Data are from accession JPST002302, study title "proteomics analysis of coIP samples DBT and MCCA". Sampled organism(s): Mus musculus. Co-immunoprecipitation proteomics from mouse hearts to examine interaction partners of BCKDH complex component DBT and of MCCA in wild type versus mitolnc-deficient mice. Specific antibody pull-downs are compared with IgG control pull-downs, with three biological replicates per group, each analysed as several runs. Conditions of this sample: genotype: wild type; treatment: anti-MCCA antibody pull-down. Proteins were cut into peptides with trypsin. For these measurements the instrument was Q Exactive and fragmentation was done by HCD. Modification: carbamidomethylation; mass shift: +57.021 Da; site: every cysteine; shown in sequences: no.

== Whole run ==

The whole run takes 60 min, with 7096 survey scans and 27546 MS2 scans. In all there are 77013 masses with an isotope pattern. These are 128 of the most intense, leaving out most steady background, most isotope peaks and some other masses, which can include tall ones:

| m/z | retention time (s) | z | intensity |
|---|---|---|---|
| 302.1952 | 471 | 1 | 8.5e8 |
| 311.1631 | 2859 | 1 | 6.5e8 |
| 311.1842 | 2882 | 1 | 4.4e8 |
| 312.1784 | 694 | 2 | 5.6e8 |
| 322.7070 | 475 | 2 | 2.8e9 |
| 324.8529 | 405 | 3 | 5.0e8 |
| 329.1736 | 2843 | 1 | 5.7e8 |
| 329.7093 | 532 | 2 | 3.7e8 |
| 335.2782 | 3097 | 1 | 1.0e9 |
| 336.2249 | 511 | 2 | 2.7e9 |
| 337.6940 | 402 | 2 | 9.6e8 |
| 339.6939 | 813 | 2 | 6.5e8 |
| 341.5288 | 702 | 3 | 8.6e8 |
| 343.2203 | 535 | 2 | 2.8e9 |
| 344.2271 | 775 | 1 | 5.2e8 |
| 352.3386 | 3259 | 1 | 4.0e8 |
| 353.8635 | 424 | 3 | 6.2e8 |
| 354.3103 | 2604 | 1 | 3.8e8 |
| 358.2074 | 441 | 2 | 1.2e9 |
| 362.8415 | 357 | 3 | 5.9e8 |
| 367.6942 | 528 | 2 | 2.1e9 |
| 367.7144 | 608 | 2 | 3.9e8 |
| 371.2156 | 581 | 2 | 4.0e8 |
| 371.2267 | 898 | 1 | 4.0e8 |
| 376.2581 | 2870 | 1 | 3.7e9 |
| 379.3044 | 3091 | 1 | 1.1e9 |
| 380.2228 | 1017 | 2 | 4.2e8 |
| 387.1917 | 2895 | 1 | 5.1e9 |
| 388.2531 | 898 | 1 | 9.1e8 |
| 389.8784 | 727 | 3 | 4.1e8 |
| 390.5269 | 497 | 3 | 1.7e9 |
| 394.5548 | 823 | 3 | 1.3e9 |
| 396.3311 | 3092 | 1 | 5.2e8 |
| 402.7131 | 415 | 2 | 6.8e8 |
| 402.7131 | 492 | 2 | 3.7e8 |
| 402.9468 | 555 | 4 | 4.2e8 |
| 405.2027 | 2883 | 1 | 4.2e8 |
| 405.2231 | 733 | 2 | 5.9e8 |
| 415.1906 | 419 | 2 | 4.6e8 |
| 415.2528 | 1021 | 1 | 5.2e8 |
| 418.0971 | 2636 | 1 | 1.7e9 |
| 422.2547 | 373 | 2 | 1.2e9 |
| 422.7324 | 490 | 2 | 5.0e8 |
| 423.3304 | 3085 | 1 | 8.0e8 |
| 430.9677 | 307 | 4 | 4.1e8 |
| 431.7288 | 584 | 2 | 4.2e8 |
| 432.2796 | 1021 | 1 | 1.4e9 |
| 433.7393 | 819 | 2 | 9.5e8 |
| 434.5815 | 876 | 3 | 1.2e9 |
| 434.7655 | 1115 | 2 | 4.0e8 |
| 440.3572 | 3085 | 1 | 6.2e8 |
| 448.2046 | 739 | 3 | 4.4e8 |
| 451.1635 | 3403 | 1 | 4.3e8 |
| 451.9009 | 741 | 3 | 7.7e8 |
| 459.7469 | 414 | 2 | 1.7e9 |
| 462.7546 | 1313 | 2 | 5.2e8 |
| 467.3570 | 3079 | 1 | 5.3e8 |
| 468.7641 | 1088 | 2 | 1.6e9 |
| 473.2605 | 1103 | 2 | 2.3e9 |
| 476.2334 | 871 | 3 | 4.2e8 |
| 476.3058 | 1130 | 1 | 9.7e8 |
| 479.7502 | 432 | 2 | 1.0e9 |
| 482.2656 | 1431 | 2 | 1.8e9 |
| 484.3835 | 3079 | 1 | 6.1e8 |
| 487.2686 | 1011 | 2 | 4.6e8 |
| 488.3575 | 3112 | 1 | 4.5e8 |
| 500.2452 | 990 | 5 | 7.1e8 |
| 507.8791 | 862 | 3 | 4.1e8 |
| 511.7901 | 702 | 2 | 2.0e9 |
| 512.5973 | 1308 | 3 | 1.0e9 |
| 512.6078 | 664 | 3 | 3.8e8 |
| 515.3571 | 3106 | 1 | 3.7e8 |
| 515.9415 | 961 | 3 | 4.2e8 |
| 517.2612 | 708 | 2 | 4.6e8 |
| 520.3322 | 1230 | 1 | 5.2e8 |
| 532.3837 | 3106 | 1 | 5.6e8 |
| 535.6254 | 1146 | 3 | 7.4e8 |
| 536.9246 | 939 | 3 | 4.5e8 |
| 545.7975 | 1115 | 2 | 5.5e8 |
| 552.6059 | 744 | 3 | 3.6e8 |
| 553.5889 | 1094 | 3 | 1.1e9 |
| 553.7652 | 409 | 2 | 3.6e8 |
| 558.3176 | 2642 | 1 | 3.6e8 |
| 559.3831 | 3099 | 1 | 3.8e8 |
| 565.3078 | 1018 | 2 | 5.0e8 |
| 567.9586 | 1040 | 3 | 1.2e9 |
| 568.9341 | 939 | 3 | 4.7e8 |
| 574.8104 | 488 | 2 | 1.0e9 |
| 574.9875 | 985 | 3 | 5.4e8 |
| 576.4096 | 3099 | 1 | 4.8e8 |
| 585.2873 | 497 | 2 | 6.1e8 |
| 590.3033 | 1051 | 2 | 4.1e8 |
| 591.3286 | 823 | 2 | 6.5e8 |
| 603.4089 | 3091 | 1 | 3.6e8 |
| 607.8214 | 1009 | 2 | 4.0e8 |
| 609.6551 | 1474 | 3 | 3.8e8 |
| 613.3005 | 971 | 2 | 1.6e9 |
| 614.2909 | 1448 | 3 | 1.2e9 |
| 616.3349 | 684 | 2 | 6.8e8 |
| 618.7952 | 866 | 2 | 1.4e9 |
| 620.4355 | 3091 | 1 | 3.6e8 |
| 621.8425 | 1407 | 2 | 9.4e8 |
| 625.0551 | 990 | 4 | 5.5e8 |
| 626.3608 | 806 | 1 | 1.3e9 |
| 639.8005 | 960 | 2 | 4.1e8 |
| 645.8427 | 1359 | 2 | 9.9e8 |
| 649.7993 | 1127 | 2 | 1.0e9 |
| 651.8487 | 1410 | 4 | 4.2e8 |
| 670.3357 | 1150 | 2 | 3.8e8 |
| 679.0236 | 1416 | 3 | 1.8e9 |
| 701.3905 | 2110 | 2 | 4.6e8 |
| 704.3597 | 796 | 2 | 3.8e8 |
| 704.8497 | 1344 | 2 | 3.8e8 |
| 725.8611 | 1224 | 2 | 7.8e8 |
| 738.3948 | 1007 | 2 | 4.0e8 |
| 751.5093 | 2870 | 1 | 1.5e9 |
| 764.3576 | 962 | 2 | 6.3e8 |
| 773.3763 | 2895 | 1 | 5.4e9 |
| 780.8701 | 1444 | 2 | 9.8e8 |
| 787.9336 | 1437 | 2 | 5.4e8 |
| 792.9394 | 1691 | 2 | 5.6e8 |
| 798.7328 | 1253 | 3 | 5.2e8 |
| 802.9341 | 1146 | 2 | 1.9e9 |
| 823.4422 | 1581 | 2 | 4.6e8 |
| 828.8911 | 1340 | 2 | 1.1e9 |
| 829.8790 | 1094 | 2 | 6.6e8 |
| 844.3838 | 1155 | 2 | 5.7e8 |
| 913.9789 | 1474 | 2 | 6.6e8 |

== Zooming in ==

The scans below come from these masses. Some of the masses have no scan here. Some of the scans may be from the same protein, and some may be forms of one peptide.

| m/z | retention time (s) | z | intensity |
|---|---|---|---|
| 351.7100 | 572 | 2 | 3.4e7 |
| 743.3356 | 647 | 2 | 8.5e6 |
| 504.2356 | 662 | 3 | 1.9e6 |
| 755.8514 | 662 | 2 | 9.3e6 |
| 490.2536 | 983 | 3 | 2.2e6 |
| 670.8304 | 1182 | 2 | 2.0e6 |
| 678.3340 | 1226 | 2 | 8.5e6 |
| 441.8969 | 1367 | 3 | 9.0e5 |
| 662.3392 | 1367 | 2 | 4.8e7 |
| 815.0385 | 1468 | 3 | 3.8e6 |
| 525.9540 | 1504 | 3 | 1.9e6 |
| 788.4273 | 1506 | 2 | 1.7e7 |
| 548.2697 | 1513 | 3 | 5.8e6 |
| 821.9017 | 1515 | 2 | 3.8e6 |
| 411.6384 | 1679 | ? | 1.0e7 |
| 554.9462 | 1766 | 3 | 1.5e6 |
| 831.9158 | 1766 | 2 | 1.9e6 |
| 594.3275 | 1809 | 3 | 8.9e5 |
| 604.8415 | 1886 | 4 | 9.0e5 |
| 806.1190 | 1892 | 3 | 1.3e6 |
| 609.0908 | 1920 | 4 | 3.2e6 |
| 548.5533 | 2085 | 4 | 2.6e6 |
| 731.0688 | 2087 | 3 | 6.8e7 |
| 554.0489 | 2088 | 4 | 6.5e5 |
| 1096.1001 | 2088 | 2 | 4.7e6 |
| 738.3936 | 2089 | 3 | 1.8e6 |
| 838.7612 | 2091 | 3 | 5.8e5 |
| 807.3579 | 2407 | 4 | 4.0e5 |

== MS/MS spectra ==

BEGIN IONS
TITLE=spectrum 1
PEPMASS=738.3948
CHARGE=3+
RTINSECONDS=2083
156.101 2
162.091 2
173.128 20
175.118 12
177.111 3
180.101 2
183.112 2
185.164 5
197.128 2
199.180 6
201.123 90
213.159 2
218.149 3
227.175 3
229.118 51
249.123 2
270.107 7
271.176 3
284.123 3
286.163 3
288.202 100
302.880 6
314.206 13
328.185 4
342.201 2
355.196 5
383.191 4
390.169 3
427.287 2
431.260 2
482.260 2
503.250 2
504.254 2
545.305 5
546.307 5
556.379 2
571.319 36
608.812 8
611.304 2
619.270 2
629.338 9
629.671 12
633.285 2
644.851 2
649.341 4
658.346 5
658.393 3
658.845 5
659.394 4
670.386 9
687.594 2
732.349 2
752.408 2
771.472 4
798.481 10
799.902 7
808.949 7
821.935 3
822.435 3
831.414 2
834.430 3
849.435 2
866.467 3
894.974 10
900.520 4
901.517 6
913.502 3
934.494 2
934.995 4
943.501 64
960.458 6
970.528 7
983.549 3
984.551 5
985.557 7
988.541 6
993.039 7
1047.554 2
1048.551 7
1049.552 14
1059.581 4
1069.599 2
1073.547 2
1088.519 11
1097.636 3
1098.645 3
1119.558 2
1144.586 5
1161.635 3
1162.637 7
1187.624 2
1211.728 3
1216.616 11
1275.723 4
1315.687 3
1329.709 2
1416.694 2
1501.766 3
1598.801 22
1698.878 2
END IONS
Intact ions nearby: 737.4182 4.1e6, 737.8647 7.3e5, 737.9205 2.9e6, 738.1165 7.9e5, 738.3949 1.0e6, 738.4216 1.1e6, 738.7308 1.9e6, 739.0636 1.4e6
Call: DIVPGDIVEIAVGDKVPADIR with a sodium ion in place of a proton (+21.982 Da) (unlocalised) (prob. 90%)
From: Sarcoplasmic/endoplasmic reticulum calcium ATPase 2 (Atp2a2, O55143)
What each peak is:
y1 175.118
y2 288.202
y5 571.319
y5++ 286.163
y6 670.386
y7 798.481
y8 913.502
y9 970.528
y10 1069.599
y16++ 866.467
y17++ 894.974
y18++ 943.501
y18+++ 629.338
y19++ 993.039
b2 229.118
b3 328.185
b5 482.260
b6 619.270
b7 732.349
b8 831.414
b9 960.458
b10 1073.547
b11 1144.586
b16++ 821.935
y2-NH3 271.176
y18-H2O++ 934.494
y18-NH3++ 934.995
a2 201.123
internal IV-CO 185.164
internal VP 197.128
internal IV 213.159
internal PAD 284.123
internal IVE 342.201
internal VPAD 383.191
internal PGD[+21.9819]IVE 633.285
y18+++ isotope 629.671
b16++ isotope 822.435

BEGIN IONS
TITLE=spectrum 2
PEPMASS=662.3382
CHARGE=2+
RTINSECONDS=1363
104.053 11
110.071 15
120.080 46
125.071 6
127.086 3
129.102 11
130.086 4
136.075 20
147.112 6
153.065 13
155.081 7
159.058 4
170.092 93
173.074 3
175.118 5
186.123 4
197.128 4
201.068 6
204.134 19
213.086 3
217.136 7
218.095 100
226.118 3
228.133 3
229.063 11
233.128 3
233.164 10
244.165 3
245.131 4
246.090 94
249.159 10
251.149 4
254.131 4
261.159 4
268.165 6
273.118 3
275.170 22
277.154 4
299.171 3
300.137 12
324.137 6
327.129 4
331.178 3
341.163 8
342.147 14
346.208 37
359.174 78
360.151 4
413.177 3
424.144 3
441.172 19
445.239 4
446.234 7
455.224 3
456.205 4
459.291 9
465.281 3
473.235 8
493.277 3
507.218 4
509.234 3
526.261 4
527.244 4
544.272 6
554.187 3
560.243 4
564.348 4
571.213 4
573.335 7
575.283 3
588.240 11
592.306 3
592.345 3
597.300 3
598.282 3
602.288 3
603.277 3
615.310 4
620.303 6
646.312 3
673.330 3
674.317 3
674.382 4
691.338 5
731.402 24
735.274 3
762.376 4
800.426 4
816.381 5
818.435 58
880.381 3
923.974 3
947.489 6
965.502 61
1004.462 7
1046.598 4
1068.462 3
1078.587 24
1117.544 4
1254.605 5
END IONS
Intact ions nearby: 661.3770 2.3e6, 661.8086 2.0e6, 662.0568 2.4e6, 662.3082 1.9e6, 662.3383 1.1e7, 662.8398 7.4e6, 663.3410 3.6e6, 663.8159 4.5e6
Call: NMLFSGTNIAAGK (prob. 99%)
From: Sarcoplasmic/endoplasmic reticulum calcium ATPase 2 (Atp2a2, O55143) (or a close relative)
What each peak is:
y1 147.112
y2 204.134
y3 275.170
y4 346.208
y5 459.291
y6 573.335
y7 674.382
y8 731.402
y9 818.435
y10 965.502
y11 1078.587
b2 246.090
b3 359.174
y1-H2O 129.102
y1-NH3 130.086
y2-H2O 186.123
y9-H2O 800.426
y10-H2O 947.489
b2-NH3 229.063
b3-H2O 341.163
b3-NH3 342.147
a2 218.095
a3 331.178
internal ML-CO 217.136
internal NI 228.133
internal LF-CO 233.164
internal ML 245.131
internal LF 261.159
internal GTN 273.118
internal NIA 299.171
internal SGTN 360.151
Imm-M 104.053
Imm-F 120.080

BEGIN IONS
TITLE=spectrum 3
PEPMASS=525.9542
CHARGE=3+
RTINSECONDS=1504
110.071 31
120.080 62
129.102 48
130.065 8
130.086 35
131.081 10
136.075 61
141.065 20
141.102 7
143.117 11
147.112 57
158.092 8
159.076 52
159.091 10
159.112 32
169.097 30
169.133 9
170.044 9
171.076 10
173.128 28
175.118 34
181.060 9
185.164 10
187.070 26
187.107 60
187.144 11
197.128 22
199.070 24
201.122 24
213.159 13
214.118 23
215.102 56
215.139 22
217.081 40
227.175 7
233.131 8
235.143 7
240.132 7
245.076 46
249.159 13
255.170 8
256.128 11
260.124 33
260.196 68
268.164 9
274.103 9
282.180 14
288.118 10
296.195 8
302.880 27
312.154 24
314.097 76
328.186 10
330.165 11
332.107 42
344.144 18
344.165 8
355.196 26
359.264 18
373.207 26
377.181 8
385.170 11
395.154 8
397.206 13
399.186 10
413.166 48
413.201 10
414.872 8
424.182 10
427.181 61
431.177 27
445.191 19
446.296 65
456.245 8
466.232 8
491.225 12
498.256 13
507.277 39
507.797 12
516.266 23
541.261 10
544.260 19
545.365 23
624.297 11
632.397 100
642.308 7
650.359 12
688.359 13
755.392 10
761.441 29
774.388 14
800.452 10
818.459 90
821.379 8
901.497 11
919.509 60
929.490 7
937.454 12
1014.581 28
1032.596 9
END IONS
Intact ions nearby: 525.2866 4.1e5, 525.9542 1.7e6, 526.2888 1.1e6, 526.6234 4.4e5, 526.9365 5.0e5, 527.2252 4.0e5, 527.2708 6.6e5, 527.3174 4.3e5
Call: VDQ[+0.9840]SILTGESVSVIK (prob. 99%)
From: Sarcoplasmic/endoplasmic reticulum calcium ATPase 2 (Atp2a2, O55143) (or a close relative)
What each peak is:
y1 147.112
y2 260.196
y3 359.264
y4 446.296
y5 545.365
y6 632.397
y7 761.441
y8 818.459
y9 919.509
y10 1032.596
b2 215.102
b3 344.144
b4 431.177
b5 544.260
y1-H2O 129.102
y1-NH3 130.086
y4-NH3++ 215.139
y8-H2O 800.452
y9-H2O 901.497
y10-H2O 1014.581
y10-H2O++ 507.797
b4-H2O 413.166
a2 187.107
a5 516.266
internal GES 274.103
internal TGE 288.118
internal Q[+0.9840]SI-H2O 312.154
internal DQ[+0.9840]S-H2O 314.097
internal Q[+0.9840]SI 330.165
internal DQ[+0.9840]S 332.107
internal SVSV 373.207
internal DQ[+0.9840]SI 445.191

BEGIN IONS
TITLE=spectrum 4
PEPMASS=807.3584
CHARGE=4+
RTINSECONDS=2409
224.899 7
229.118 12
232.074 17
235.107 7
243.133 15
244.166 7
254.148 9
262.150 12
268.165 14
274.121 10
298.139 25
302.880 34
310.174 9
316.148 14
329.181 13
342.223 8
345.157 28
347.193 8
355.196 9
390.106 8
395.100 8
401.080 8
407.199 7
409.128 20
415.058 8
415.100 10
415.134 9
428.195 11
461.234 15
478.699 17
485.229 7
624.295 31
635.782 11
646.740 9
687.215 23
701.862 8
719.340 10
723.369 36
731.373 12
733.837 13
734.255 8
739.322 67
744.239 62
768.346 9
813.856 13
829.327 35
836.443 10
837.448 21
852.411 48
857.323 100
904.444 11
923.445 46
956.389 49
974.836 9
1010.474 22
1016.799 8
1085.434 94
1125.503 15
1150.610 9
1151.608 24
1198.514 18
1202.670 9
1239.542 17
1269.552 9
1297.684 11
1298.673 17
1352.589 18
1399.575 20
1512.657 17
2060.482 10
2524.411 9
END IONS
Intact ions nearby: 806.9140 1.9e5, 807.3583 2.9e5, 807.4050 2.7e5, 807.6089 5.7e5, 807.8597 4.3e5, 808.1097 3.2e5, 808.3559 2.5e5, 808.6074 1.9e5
Call: CHQ[-17.0265]YDGLVELATICALCNDSALDYNEAK (prob. 75%)
From: Sarcoplasmic/endoplasmic reticulum calcium ATPase 2 (Atp2a2, O55143), if the peptide is right
What each peak is:
y3 347.193
y4 461.234
y5 624.295
y6 739.322
y7 852.411
y8 923.445
y9 1010.474
y10 1125.503
y11 1239.542
y12 1399.575
y13 1512.657
b3 409.128
b5 687.215
b6 744.239
b7 857.323
b8 956.389
b8++ 478.699
b9 1085.434
b10 1198.514
b11 1269.552
y3-H2O 329.181
b12-H2O 1352.589
b13-NH3++ 733.837
a7 829.327
internal VE 229.118
internal CA 232.074
internal EL 243.133
internal IC 274.121
internal ICA 345.157
internal CND 390.106

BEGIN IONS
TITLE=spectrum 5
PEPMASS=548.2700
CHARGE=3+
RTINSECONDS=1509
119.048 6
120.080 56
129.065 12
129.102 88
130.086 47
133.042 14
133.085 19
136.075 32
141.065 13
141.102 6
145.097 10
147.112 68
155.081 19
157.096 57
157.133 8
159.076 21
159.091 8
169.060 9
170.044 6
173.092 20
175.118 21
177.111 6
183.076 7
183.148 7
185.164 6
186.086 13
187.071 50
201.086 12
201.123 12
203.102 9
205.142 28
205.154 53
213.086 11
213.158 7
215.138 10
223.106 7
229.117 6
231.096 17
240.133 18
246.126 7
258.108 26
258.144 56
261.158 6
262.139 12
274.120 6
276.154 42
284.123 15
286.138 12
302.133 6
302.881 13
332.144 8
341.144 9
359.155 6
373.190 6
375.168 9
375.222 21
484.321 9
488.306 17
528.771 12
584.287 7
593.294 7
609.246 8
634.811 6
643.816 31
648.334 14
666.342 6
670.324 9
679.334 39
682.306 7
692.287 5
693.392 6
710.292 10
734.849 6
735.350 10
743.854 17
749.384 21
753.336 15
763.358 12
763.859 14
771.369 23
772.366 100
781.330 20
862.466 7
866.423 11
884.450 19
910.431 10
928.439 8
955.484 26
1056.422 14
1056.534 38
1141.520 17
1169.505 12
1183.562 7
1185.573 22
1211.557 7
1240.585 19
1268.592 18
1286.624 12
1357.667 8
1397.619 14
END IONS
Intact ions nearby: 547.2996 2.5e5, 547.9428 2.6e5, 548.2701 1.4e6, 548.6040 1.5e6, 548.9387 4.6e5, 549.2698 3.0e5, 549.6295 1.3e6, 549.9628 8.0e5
Call: VGEATETALTCLVEK + a sodium ion in place of a proton (+21.982 Da) (site open) (prob. 90%)
From: Sarcoplasmic/endoplasmic reticulum calcium ATPase 2 (Atp2a2, O55143) (or a close relative)
What each peak is:
y1 147.112
y2 276.154
y3 375.222
y4 488.306
y5 648.334
y6 749.384
y7 862.466
y10 1185.573
y10++ 593.294
y11 1286.624
y11++ 643.816
y12 1357.667
y12++ 679.334
y13++ 743.854
y14++ 772.366
b2 157.096
b3 286.138
b6 609.246
b7 710.292
b8 781.330
y1-NH3 130.086
y10-H2O++ 584.287
y11-H2O++ 634.811
y12-H2O++ 670.324
y13-H2O++ 734.849
y14-H2O++ 763.358
y14-NH3++ 763.859
b7-H2O 692.287
a2 129.102
a3 258.144
a8 753.336
internal AT-CO 145.097
internal AT-H2O 155.081
internal GE-CO 159.076
internal GE-H2O 169.060
internal AT 173.092
internal EA-H2O 183.076
internal LV-CO 185.164
internal GE 187.071
internal EA 201.086
internal VE-CO 201.123
internal LV 213.158
internal LT 215.138
internal VE 229.117
internal CL-CO 246.126
internal GEA 258.108
internal CL 274.120
internal EAT-H2O 284.123
internal EAT 302.133
internal GEAT 359.155
internal CLV 373.190
internal LTC 375.168
Imm-C(cam) 133.042
y13-H2O++ isotope 735.350

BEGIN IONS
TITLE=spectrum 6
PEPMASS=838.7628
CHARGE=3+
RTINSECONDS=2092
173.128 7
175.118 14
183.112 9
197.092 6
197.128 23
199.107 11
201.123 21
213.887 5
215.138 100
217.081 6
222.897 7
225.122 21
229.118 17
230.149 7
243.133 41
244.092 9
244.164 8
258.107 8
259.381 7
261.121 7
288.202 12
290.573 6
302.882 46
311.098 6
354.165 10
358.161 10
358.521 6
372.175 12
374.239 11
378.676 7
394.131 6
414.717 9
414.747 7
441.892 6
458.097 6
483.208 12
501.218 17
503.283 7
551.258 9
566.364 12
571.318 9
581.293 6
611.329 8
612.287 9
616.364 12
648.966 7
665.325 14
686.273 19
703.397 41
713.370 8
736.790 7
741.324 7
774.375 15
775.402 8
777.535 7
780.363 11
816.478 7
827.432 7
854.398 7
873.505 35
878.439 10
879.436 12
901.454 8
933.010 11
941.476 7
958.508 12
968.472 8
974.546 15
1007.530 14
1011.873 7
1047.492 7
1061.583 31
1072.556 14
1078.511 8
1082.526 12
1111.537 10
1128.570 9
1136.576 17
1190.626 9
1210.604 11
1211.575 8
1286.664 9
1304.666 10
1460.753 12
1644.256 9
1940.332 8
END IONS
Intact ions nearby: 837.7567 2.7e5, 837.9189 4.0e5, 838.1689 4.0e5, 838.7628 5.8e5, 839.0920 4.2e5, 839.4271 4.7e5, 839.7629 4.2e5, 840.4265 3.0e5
Call: [+42.0106]-TVEEVLGHFGVNESTGLSLEQVK (prob. 65%)
From: Sarcoplasmic/endoplasmic reticulum calcium ATPase 2 (Atp2a2, O55143), if the peptide is right
What each peak is:
y3 374.239
y4 503.283
y5 616.364
y6 703.397
y7 816.478
y8 873.505
y9 974.546
y10 1061.583
y11 1190.626
y12 1304.666
y14 1460.753
y17++ 901.454
y19++ 1007.530
y21++ 1136.576
b2 243.133
b3 372.175
b4 501.218
b6 713.370
b10 1111.537
b11 1210.604
y12-H2O 1286.664
b2-H2O 225.122
b3-H2O 354.165
b4-H2O 483.208
a2 215.138
internal LS-CO 173.128
internal LS-H2O 183.112
internal LS 201.123
internal ES 217.081
internal VE 229.118
internal NE 244.092
internal EQ 258.107
internal VEE 358.161

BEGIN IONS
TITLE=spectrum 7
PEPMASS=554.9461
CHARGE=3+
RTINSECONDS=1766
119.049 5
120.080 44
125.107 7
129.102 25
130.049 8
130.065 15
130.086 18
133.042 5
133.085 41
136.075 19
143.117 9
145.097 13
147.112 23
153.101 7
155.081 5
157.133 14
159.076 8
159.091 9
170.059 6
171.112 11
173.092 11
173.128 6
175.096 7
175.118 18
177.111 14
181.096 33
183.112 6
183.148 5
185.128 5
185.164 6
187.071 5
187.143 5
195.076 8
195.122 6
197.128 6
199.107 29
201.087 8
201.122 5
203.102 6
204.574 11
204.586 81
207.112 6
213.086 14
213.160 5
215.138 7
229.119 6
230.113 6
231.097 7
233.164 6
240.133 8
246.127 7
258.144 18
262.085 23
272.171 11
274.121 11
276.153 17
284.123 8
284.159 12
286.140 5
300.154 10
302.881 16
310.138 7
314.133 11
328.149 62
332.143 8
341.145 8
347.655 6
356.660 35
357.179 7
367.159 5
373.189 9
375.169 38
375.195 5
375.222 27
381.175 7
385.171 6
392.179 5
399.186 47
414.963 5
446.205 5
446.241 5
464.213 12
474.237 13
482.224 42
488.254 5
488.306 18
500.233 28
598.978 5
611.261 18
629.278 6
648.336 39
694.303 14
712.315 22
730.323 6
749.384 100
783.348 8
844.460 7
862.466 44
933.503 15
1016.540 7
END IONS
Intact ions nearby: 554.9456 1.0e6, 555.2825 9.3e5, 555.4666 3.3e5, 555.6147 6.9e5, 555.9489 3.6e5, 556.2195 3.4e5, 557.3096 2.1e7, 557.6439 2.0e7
Relative to scan 5, the neutral mass is about 20.03 Da heavier. Recurring here: scan 5's y1, y2, y3, y4, y5, y6 and y7. Moved by the same mass: that scan's b6 to 629.278, b7 to 730.323.
Call: [+42.0106]-VGEATETALTCLVEK (prob. 85%)
From: Sarcoplasmic/endoplasmic reticulum calcium ATPase 2 (Atp2a2, O55143) (or a close relative)
What each peak is:
y1 147.112
y2 276.153
y3 375.222
y4 488.306
y5 648.336
y6 749.384
y6++ 375.195
y7 862.466
y8 933.503
b2 199.107
b3 328.149
b4 399.186
b5 500.233
b6 629.278
b7 730.323
y1-H2O 129.102
y1-NH3 130.086
y2-H2O 258.144
y7-H2O 844.460
y9-H2O 1016.540
b2-H2O 181.096
b3-H2O 310.138
b4-H2O 381.175
b5-H2O 482.224
b6-H2O 611.261
b7-H2O 712.315
b8-H2O 783.348
a2 171.112
a3 300.154
internal AT-CO 145.097
internal AT-H2O 155.081
internal AL-CO 157.133
internal GE-CO 159.076
internal AT 173.092
internal AL 185.128
internal LV-CO 185.164
internal GE 187.071
internal LT-CO 187.143
internal LT-H2O 197.128
internal EA 201.087
internal VE-CO 201.122
internal TE-CO 203.102
internal TE-H2O 213.086
internal LV 213.160
internal LT 215.138
internal VE 229.119
internal TE 231.097
internal CL-CO 246.127
internal TC 262.085
internal CL 274.121
internal TET-H2O 314.133
internal TET 332.143
internal CLV 373.189
internal LTC 375.169
internal ALTC 446.205
internal TCLV 474.237
internal LTCL 488.254
Imm-C(cam) 133.042

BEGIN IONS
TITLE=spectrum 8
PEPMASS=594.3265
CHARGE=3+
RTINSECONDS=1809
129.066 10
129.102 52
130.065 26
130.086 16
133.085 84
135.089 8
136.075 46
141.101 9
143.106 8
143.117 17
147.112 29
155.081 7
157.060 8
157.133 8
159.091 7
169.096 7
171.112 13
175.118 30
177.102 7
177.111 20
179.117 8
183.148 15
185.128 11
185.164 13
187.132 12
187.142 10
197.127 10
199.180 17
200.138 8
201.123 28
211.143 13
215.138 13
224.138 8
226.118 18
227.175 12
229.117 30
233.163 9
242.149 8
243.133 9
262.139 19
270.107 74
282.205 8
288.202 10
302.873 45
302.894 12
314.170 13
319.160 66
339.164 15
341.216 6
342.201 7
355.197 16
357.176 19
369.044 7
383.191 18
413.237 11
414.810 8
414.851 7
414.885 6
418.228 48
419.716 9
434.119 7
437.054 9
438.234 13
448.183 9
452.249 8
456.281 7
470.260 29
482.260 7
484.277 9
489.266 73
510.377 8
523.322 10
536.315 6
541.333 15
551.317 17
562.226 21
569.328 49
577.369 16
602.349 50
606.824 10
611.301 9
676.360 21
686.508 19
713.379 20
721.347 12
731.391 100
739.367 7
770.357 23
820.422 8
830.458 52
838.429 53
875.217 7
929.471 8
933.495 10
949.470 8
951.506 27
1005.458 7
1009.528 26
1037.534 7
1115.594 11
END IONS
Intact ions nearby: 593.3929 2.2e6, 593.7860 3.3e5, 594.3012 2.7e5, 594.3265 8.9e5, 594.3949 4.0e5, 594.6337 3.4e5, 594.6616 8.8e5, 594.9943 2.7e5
Call: [+42.0106]-AKDIVPGDIVEIAVGDK (prob. 75%)
From: Sarcoplasmic/endoplasmic reticulum calcium ATPase 2 (Atp2a2, O55143), if the peptide is right
What each peak is:
y1 147.112
y2 262.139
y3 319.160
y4 418.228
y5 489.266
y6 602.349
y7 731.391
y8 830.458
y11 1115.594
y12++ 606.824
b2 242.149
b3 357.176
b4 470.260
b5 569.328
b8 838.429
b8++ 419.716
b9 951.506
y1-H2O 129.102
y1-NH3 130.086
y7-H2O 713.379
b2-H2O 224.138
b3-H2O 339.164
b4-H2O 452.249
b5-H2O 551.317
b8-H2O 820.422
b9-H2O 933.495
a5 541.333
internal PGD 270.107
internal EIA 314.170
internal IAVG 341.216
internal IVE 342.201
internal PGDI 383.191
internal VEIA 413.237
internal KDIV 456.281
internal PGDIV 482.260
internal PGDIVE 611.301

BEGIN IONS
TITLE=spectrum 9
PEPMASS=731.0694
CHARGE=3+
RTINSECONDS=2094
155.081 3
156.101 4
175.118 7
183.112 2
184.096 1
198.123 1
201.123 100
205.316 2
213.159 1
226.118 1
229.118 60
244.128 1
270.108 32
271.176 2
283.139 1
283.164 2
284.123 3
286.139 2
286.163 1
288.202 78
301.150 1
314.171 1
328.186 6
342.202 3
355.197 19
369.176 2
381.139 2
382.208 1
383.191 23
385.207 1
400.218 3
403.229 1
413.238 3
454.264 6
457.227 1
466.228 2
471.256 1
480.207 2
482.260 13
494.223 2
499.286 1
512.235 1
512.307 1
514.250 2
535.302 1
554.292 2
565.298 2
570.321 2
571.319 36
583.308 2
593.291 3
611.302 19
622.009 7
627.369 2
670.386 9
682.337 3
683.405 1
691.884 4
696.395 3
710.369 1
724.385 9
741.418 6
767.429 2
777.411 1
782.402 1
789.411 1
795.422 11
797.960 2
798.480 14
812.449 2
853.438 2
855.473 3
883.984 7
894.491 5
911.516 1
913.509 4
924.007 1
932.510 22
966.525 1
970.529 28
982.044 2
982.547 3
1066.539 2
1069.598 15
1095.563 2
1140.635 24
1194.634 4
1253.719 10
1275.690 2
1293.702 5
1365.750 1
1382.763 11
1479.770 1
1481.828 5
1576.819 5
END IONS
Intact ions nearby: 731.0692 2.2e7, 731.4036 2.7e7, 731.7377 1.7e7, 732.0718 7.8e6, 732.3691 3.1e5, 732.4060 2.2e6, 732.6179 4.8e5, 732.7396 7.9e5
Compared with scan 1, the neutral mass is about 21.98 Da lighter. Shared peaks include scan 1's y2, y5, y5++, y6, y7, y8, y9 and y10. Shifted by that mass, divided by the ion's charge: scan 1's b7 to 710.369, y16++ to 855.473, y17++ to 883.984, y18++ to 932.510, y18+++ to 622.009.
Call: DIVPGDIVEIAVGDKVPADIR (prob. 99%)
From: Sarcoplasmic/endoplasmic reticulum calcium ATPase 2 (Atp2a2, O55143)
What each peak is:
y1 175.118
y2 288.202
y3 403.229
y5 571.319
y5++ 286.163
y6 670.386
y7 798.480
y8 913.509
y9 970.529
y10 1069.598
y10++ 535.302
y11 1140.635
y12 1253.719
y12++ 627.369
y13 1382.763
y13++ 691.884
y14 1481.828
y14++ 741.418
y15++ 797.960
y16++ 855.473
y17++ 883.984
y18++ 932.510
y18+++ 622.009
y19++ 982.044
b2 229.118
b3 328.186
b5 482.260
b7 710.369
y2-NH3 271.176
y5-NH3 554.292
a2 201.123
a5 454.264
internal PG 155.081
internal IV 213.159
internal DK 244.128
internal PGD 270.108
internal PAD 284.123
internal GDI 286.139
internal GDK 301.150
internal EIA 314.171
internal IVE 342.202
internal VPGD 369.176
internal PGDI 383.191
internal GDIV 385.207
internal VGDK 400.218
internal VEIA 413.238
internal DIVE 457.227
internal PGDIVE 611.302
y19++ isotope 982.547

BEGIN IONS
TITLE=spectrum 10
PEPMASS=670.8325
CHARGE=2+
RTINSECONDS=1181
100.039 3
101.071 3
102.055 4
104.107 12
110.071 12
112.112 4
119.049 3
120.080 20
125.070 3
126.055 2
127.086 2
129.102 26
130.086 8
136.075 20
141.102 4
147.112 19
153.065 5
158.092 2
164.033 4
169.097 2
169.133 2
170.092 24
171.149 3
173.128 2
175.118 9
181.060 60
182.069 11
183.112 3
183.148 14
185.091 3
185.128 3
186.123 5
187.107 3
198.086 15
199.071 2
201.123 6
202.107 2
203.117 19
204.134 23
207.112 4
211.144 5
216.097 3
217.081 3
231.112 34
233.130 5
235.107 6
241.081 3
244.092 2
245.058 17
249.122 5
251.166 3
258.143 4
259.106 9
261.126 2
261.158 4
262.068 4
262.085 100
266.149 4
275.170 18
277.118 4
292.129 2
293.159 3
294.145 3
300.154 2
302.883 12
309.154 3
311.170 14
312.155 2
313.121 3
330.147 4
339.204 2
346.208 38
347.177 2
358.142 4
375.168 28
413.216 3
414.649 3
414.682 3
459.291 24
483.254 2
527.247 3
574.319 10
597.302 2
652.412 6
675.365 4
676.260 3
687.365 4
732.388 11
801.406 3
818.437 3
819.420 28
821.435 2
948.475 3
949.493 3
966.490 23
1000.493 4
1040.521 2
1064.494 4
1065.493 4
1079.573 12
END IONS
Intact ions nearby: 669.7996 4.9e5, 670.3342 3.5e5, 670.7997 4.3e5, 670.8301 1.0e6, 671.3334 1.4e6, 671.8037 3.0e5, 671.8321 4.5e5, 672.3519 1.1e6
Compared with scan 2, the neutral mass is about 16.99 Da heavier. Shared peaks include scan 2's y1, y2, y3, y4 and y5.
Call: NM[+15.9949]LFSGTN[+0.9840]IAAGK (prob. 90%)
From: Sarcoplasmic/endoplasmic reticulum calcium ATPase 2 (Atp2a2, O55143) (or a close relative)
What each peak is:
y1 147.112
y2 204.134
y3 275.170
y4 346.208
y5 459.291
y6 574.319
y7 675.365
y8 732.388
y9 819.420
y10 966.490
y11 1079.573
b2 262.085
b3 375.168
y1-H2O 129.102
y1-NH3 130.086
y2-H2O 186.123
y2-NH3 187.107
y3-NH3 258.143
y9-H2O 801.406
y10-H2O 948.475
b2-CH4SO 198.086
b2-NH3 245.058
b3-CH4SO 311.170
b3-NH3 358.142
a3 347.177
internal IA 185.128
internal TN[+0.9840]-H2O 199.071
internal FS-CO 207.112
internal TN[+0.9840] 217.081
internal M[+15.9949]L-CO 233.130
internal FS 235.107
internal M[+15.9949]L 261.126
internal LF 261.158
internal FSG 292.129
internal N[+0.9840]IA 300.154
Imm-F 120.080

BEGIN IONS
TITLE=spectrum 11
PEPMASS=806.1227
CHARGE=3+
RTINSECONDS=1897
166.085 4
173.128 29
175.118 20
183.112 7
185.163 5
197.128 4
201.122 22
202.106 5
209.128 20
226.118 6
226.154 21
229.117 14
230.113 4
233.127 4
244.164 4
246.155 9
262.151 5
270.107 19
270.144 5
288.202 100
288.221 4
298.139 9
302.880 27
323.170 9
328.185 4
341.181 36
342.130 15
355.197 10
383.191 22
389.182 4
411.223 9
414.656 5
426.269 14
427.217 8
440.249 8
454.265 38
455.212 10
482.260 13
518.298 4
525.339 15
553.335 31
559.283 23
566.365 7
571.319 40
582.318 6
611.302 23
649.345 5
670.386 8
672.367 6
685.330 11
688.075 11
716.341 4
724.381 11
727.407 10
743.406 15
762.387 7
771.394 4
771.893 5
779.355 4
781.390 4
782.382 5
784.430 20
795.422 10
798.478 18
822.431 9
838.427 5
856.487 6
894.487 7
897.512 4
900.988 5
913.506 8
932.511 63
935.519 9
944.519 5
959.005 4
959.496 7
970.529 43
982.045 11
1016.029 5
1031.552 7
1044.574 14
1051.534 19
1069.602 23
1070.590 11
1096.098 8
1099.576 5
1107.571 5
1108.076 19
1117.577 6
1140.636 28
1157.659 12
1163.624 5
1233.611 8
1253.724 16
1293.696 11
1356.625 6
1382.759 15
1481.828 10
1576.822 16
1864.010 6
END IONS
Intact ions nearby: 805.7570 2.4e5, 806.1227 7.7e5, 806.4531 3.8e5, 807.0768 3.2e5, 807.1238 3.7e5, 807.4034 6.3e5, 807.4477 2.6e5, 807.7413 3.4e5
Compared with scan 9, this peptide measures about 225.16 Da heavier. Shared peaks include scan 9's y9, y10, y11, y12, y13, y14, y18++ and y19++. Shifted by that mass: that scan's b3 to 553.335 (b5 here), b7 to 935.519 (b9 here).
Call: [+26.0157]-AKDIVPGDIVEIAVGDKVPADIR (prob. 85%)
From: Sarcoplasmic/endoplasmic reticulum calcium ATPase 2 (Atp2a2, O55143)
What each peak is:
y1 175.118
y2 288.202
y5 571.319
y6 670.386
y7 798.478
y8 913.506
y9 970.529
y10 1069.602
y11 1140.636
y12 1253.724
y13 1382.759
y14 1481.828
y18 1864.010
y18++ 932.511
y19++ 982.045
y21++ 1096.098
b2 226.154
b3 341.181
b4 454.265
b5 553.335
b8 822.431
b9 935.519
b11 1163.624
b11++ 582.318
b2-NH3 209.128
b3-H2O 323.170
a4 426.269
a5 525.339
internal VP 197.128
internal DI-CO 201.122
internal DI 229.117
internal PGD 270.107
internal DIV 328.185
internal PGDI 383.191
internal DKVP 440.249
internal PGDIV 482.260
internal PGDIVE 611.302

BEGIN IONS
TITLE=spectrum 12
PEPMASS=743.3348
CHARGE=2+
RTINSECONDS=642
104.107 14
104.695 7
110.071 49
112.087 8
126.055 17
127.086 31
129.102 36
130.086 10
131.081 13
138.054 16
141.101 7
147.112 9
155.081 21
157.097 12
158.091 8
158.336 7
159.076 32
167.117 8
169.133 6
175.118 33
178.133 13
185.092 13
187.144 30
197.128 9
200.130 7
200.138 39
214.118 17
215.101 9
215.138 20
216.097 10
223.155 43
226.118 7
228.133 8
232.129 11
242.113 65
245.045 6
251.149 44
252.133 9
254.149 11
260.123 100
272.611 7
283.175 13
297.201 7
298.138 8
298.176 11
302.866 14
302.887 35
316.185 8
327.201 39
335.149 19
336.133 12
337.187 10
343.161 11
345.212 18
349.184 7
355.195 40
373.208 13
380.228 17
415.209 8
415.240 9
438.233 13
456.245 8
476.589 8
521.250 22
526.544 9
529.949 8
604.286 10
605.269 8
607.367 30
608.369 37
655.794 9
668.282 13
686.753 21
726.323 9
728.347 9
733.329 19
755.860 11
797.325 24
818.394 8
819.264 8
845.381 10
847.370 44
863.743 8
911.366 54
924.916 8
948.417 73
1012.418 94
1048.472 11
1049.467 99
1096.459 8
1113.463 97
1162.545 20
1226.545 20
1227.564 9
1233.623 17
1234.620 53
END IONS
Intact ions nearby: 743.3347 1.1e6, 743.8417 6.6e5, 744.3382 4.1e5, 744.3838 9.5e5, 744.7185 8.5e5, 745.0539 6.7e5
Call: TGTLTTNQ[+0.9840]M[+15.9949]SVCR (prob. 98%)
From: Sarcoplasmic/endoplasmic reticulum calcium ATPase 2 (Atp2a2, O55143) (or a close relative)
What each peak is:
y1 175.118
y2 335.149
y4 521.250
y5 668.282
y6 797.325
y7 911.366
y8 1012.418
y9 1113.463
y10 1226.545
b2 159.076
b3 260.123
b4 373.208
b8 818.394
y1-NH3 158.091
y5-CH4SO 604.286
y6-CH4SO 733.329
y7-CH4SO 847.370
y8-CH4SO 948.417
y9-CH4SO 1049.467
y10-CH4SO 1162.545
y10-NH3++ 605.269
y11-NH3++ 655.794
b3-H2O 242.113
b4-H2O 355.195
b5-H2O 456.245
a2 131.081
a3 232.129
a4 345.212
internal TLT-H2O 298.176
internal TLT 316.185
Imm-R-NH3 112.087

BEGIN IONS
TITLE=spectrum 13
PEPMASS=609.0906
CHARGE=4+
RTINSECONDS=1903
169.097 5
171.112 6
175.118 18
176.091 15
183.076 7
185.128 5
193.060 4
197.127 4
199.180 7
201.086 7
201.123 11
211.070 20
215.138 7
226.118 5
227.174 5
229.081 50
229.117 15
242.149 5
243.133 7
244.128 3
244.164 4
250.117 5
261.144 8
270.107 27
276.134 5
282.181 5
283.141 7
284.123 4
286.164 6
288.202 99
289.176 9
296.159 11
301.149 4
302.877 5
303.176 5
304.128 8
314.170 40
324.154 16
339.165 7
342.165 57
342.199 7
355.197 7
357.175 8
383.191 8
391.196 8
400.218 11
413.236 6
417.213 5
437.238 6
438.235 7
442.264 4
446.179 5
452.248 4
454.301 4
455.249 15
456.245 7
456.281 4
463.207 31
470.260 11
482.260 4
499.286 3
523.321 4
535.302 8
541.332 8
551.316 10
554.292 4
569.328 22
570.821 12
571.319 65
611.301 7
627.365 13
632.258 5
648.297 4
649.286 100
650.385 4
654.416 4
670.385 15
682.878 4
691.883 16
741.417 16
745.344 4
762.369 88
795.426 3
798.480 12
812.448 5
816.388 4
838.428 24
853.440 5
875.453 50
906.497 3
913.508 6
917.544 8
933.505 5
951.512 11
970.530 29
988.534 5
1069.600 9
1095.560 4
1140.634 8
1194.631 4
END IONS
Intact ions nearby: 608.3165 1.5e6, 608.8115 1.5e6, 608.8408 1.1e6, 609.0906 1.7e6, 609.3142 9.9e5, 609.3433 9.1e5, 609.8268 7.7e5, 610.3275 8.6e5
Compared with scan 11, the neutral mass is about 16.99 Da heavier. The peaks in common include scan 11's y2, y5, y6, y7, y8, y9, y10 and y11.
Call: [+43.0058]-AKDIVPGDIVEIAVGDKVPADIR (prob. 55%) or AK[+43.0058]DIVPGDIVEIAVGDKVPADIR (prob. 30%)
The fragments leave the site open.
From: Sarcoplasmic/endoplasmic reticulum calcium ATPase 2 (Atp2a2, O55143)
What each peak is, taking the likeliest candidate:
y1 175.118
y2 288.202
y5 571.319
y5++ 286.164
y6 670.385
y7 798.480
y8 913.508
y9 970.530
y10 1069.600
y10++ 535.302
y11 1140.634
y11++ 570.821
y12++ 627.365
y13++ 691.883
y14++ 741.417
b13++ 682.878
y5-NH3 554.292
b2-NH3 226.118
internal PGD 270.107
internal PAD 284.123
internal EIA-H2O 296.159
internal GDK 301.149
internal EIA 314.170
internal IVE 342.199
internal PGDI 383.191
internal VGDK 400.218
internal VEIA 413.236
internal KDIV 456.281
internal PGDIV 482.260
internal PGDIVE 611.301

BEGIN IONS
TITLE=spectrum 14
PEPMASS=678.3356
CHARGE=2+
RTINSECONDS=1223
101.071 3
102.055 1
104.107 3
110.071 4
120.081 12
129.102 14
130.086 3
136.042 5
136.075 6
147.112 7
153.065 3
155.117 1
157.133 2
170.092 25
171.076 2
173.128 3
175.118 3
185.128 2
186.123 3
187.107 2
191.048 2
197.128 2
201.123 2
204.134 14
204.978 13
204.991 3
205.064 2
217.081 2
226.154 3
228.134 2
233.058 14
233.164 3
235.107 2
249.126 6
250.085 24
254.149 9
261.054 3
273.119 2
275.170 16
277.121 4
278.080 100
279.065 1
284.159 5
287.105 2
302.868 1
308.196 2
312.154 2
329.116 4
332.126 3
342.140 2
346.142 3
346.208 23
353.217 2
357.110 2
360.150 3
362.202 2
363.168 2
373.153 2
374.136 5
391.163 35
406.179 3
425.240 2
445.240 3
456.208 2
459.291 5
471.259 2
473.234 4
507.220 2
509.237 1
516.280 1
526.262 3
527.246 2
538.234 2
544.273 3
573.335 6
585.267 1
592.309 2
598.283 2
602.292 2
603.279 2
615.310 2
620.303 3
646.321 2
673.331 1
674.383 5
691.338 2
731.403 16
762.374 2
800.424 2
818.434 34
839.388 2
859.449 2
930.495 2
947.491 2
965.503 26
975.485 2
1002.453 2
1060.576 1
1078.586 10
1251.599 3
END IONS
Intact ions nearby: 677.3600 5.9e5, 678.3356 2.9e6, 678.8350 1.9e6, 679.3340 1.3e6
Against scan 2, the neutral mass is about 31.99 Da heavier. Shared peaks include scan 2's y4, y5, y6, y7, y8, y9, y10 and y11. Shifted by that mass: scan 2's b2 to 278.080, b3 to 391.163.
Call: NM[+31.9898]LFSGTNIAAGK (prob. 90%)
From: Sarcoplasmic/endoplasmic reticulum calcium ATPase 2 (Atp2a2, O55143) (or a close relative)
What each peak is:
y1 147.112
y2 204.134
y3 275.170
y4 346.208
y5 459.291
y6 573.335
y7 674.383
y8 731.403
y9 818.434
y10 965.503
y11 1078.586
b2 278.080
b3 391.163
b4 538.234
y1-H2O 129.102
y1-NH3 130.086
y2-H2O 186.123
y2-NH3 187.107
y9-H2O 800.424
y10-H2O 947.491
y11-H2O 1060.576
b2-NH3 261.054
b3-H2O 373.153
b3-NH3 374.136
a2 250.085
a3 363.168
internal IA-CO 157.133
internal IA 185.128
internal NI 228.134
internal FS 235.107
internal M[+31.9898]L-CO 249.126
internal GTN 273.119
internal M[+31.9898]L 277.121
internal SGTN 360.150
Imm-F 120.081

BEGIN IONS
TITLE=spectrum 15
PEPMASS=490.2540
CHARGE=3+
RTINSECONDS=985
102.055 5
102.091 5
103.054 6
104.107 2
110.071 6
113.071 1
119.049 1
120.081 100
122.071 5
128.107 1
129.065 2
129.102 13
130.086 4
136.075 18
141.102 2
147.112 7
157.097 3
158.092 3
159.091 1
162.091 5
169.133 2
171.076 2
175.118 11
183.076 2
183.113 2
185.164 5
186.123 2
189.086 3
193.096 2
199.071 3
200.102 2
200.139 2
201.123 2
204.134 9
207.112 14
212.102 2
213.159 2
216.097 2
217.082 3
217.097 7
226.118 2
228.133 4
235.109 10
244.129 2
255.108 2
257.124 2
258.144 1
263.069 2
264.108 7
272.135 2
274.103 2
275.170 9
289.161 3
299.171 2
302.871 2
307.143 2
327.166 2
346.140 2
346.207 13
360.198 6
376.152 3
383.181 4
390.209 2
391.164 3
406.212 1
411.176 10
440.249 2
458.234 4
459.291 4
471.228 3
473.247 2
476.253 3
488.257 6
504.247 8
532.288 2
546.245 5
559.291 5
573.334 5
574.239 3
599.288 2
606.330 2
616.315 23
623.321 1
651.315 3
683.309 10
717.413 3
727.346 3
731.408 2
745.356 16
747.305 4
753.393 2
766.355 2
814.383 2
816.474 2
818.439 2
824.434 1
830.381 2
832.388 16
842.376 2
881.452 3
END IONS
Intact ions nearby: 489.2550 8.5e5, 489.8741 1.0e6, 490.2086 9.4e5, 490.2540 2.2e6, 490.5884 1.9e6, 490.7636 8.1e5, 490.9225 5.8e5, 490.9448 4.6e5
Relative to scan 10, this peptide measures about 128.09 Da heavier. The peaks in common include that scan's y1, y2, y3, y4 and y5.
Call: KN[+0.9840]M[+15.9949]LFSGTNIAAGK (prob. 98%)
From: Sarcoplasmic/endoplasmic reticulum calcium ATPase 2 (Atp2a2, O55143) (or a close relative)
What each peak is:
y1 147.112
y2 204.134
y3 275.170
y4 346.207
y5 459.291
y6 573.334
y8 731.408
y9 818.439
y11+++ 360.198
b2 244.129
b3 391.164
b4 504.247
b5 651.315
y1-H2O 129.102
y1-NH3 130.086
y2-H2O 186.123
y3-NH3 258.144
b2-H2O 226.118
b3-CH4SO 327.166
b4-CH4SO 440.249
a4 476.253
a5 623.321
internal AAG 200.102
internal NIA 299.171
internal N[+0.9840]M[+15.9949]L 376.152
Imm-F 120.081

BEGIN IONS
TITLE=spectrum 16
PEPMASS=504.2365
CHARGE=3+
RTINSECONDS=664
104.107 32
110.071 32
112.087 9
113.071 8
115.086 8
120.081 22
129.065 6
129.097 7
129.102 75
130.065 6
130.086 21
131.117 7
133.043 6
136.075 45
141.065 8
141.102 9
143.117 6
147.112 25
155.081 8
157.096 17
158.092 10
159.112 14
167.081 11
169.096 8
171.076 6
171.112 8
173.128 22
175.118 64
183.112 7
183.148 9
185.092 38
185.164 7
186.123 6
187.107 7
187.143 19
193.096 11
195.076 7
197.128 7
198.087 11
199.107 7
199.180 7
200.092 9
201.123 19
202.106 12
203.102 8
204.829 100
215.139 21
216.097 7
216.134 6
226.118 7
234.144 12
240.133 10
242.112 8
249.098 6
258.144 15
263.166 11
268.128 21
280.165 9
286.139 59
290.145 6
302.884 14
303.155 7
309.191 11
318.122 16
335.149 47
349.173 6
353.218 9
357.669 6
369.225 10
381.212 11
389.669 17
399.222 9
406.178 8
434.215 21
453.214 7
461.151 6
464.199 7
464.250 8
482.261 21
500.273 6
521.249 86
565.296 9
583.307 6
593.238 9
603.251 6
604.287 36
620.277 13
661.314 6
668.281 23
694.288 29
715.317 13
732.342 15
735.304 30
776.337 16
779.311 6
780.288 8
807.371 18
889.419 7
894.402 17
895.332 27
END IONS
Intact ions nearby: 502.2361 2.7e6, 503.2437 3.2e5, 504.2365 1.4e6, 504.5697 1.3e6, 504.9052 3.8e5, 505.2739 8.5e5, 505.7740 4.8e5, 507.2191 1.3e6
Compared with scan 12, the neutral mass is about 25.03 Da heavier. Shared peaks include that scan's y1, y2, y4 and y5.
Call: [+26.0157]-TGTLTTNQM[+15.9949]SVCR (prob. 90%)
From: Sarcoplasmic/endoplasmic reticulum calcium ATPase 2 (Atp2a2, O55143) (or a close relative)
What each peak is:
y1 175.118
y2 335.149
y3 434.215
y4 521.249
y5 668.281
b2 185.092
b3 286.139
b4 399.222
b5 500.273
y1-NH3 158.092
y2-NH3 318.122
y5-CH4SO 604.287
y6-CH4SO 732.342
y6-NH3 779.311
y6-H2O++ 389.669
b2-H2O 167.081
b3-H2O 268.128
b4-H2O 381.212
b5-H2O 482.261
b6-H2O 583.307
a2 157.096
a3 258.144
Imm-R-NH3 112.087
Imm-C(cam) 133.043

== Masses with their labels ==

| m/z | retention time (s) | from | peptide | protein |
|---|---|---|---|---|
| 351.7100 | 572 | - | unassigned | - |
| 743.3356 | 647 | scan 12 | TGTLTTNQ[+0.9840]M[+15.9949]SVCR | Atp2a2 (or a close relative) |
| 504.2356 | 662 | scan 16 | [+26.0157]-TGTLTTNQM[+15.9949]SVCR | Atp2a2 (or a close relative) |
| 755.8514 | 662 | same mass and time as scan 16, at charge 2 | [+26.0157]-TGTLTTNQM[+15.9949]SVCR | Atp2a2 (or a close relative) |
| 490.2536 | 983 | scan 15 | KN[+0.9840]M[+15.9949]LFSGTNIAAGK | Atp2a2 (or a close relative) |
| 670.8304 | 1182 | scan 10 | NM[+15.9949]LFSGTN[+0.9840]IAAGK | Atp2a2 (or a close relative) |
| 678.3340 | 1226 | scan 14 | NM[+31.9898]LFSGTNIAAGK | Atp2a2 (or a close relative) |
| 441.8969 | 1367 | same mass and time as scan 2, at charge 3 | NMLFSGTNIAAGK | Atp2a2 (or a close relative) |
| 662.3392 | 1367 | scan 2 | NMLFSGTNIAAGK | Atp2a2 (or a close relative) |
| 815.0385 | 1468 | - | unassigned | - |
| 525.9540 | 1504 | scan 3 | VDQ[+0.9840]SILTGESVSVIK | Atp2a2 (or a close relative) |
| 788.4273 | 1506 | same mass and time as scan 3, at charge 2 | VDQ[+0.9840]SILTGESVSVIK | Atp2a2 (or a close relative) |
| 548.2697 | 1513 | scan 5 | VGEATETALTCLVEK, carrying a sodium ion in place of a proton (+21.982 Da) at an undetermined site | Atp2a2 (or a close relative) |
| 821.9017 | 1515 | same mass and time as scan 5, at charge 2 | VGEATETALTCLVEK and a sodium ion in place of a proton (+21.982 Da), position not fixed by the fragments | Atp2a2 (or a close relative) |
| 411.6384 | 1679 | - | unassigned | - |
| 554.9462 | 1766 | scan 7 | [+42.0106]-VGEATETALTCLVEK | Atp2a2 (or a close relative) |
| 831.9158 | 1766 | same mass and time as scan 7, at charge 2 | [+42.0106]-VGEATETALTCLVEK | Atp2a2 (or a close relative) |
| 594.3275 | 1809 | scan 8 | [+42.0106]-AKDIVPGDIVEIAVGDK (uncertain) | Atp2a2, if the peptide is right |
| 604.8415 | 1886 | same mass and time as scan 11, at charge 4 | [+26.0157]-AKDIVPGDIVEIAVGDKVPADIR | Atp2a2 |
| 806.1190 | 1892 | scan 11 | [+26.0157]-AKDIVPGDIVEIAVGDKVPADIR | Atp2a2 |
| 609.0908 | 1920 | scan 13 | [+43.0058]-AKDIVPGDIVEIAVGDKVPADIR (site uncertain) | Atp2a2 |
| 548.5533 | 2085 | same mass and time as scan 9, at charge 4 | DIVPGDIVEIAVGDKVPADIR | Atp2a2 |
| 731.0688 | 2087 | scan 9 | DIVPGDIVEIAVGDKVPADIR | Atp2a2 |
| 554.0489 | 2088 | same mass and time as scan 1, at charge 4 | DIVPGDIVEIAVGDKVPADIR, carrying a sodium ion in place of a proton (+21.982 Da) at an undetermined site | Atp2a2 |
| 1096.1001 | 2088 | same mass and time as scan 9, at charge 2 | DIVPGDIVEIAVGDKVPADIR | Atp2a2 |
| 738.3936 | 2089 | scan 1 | DIVPGDIVEIAVGDKVPADIR with a sodium ion in place of a proton (+21.982 Da) (unlocalised) | Atp2a2 |
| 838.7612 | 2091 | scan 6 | [+42.0106]-TVEEVLGHFGVNESTGLSLEQVK (uncertain) | Atp2a2, if the peptide is right |
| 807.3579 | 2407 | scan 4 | CHQ[-17.0265]YDGLVELATICALCNDSALDYNEAK (uncertain) | Atp2a2, if the peptide is right |

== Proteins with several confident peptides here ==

- Scans 1, 2, 3, 5, 7, 9, 10, 11, 12, 13, 14, 15 and 16: 7 peptides of Sarcoplasmic/endoplasmic reticulum calcium ATPase 2 (Atp2a2, O55143). These scans cover residues 142-164, 175-189, 205-218, 353-365 and 437-451 of its 1044 residues. 5 of the peptides could also come from a close relative. Scans 4, 6 and 8 may belong here too.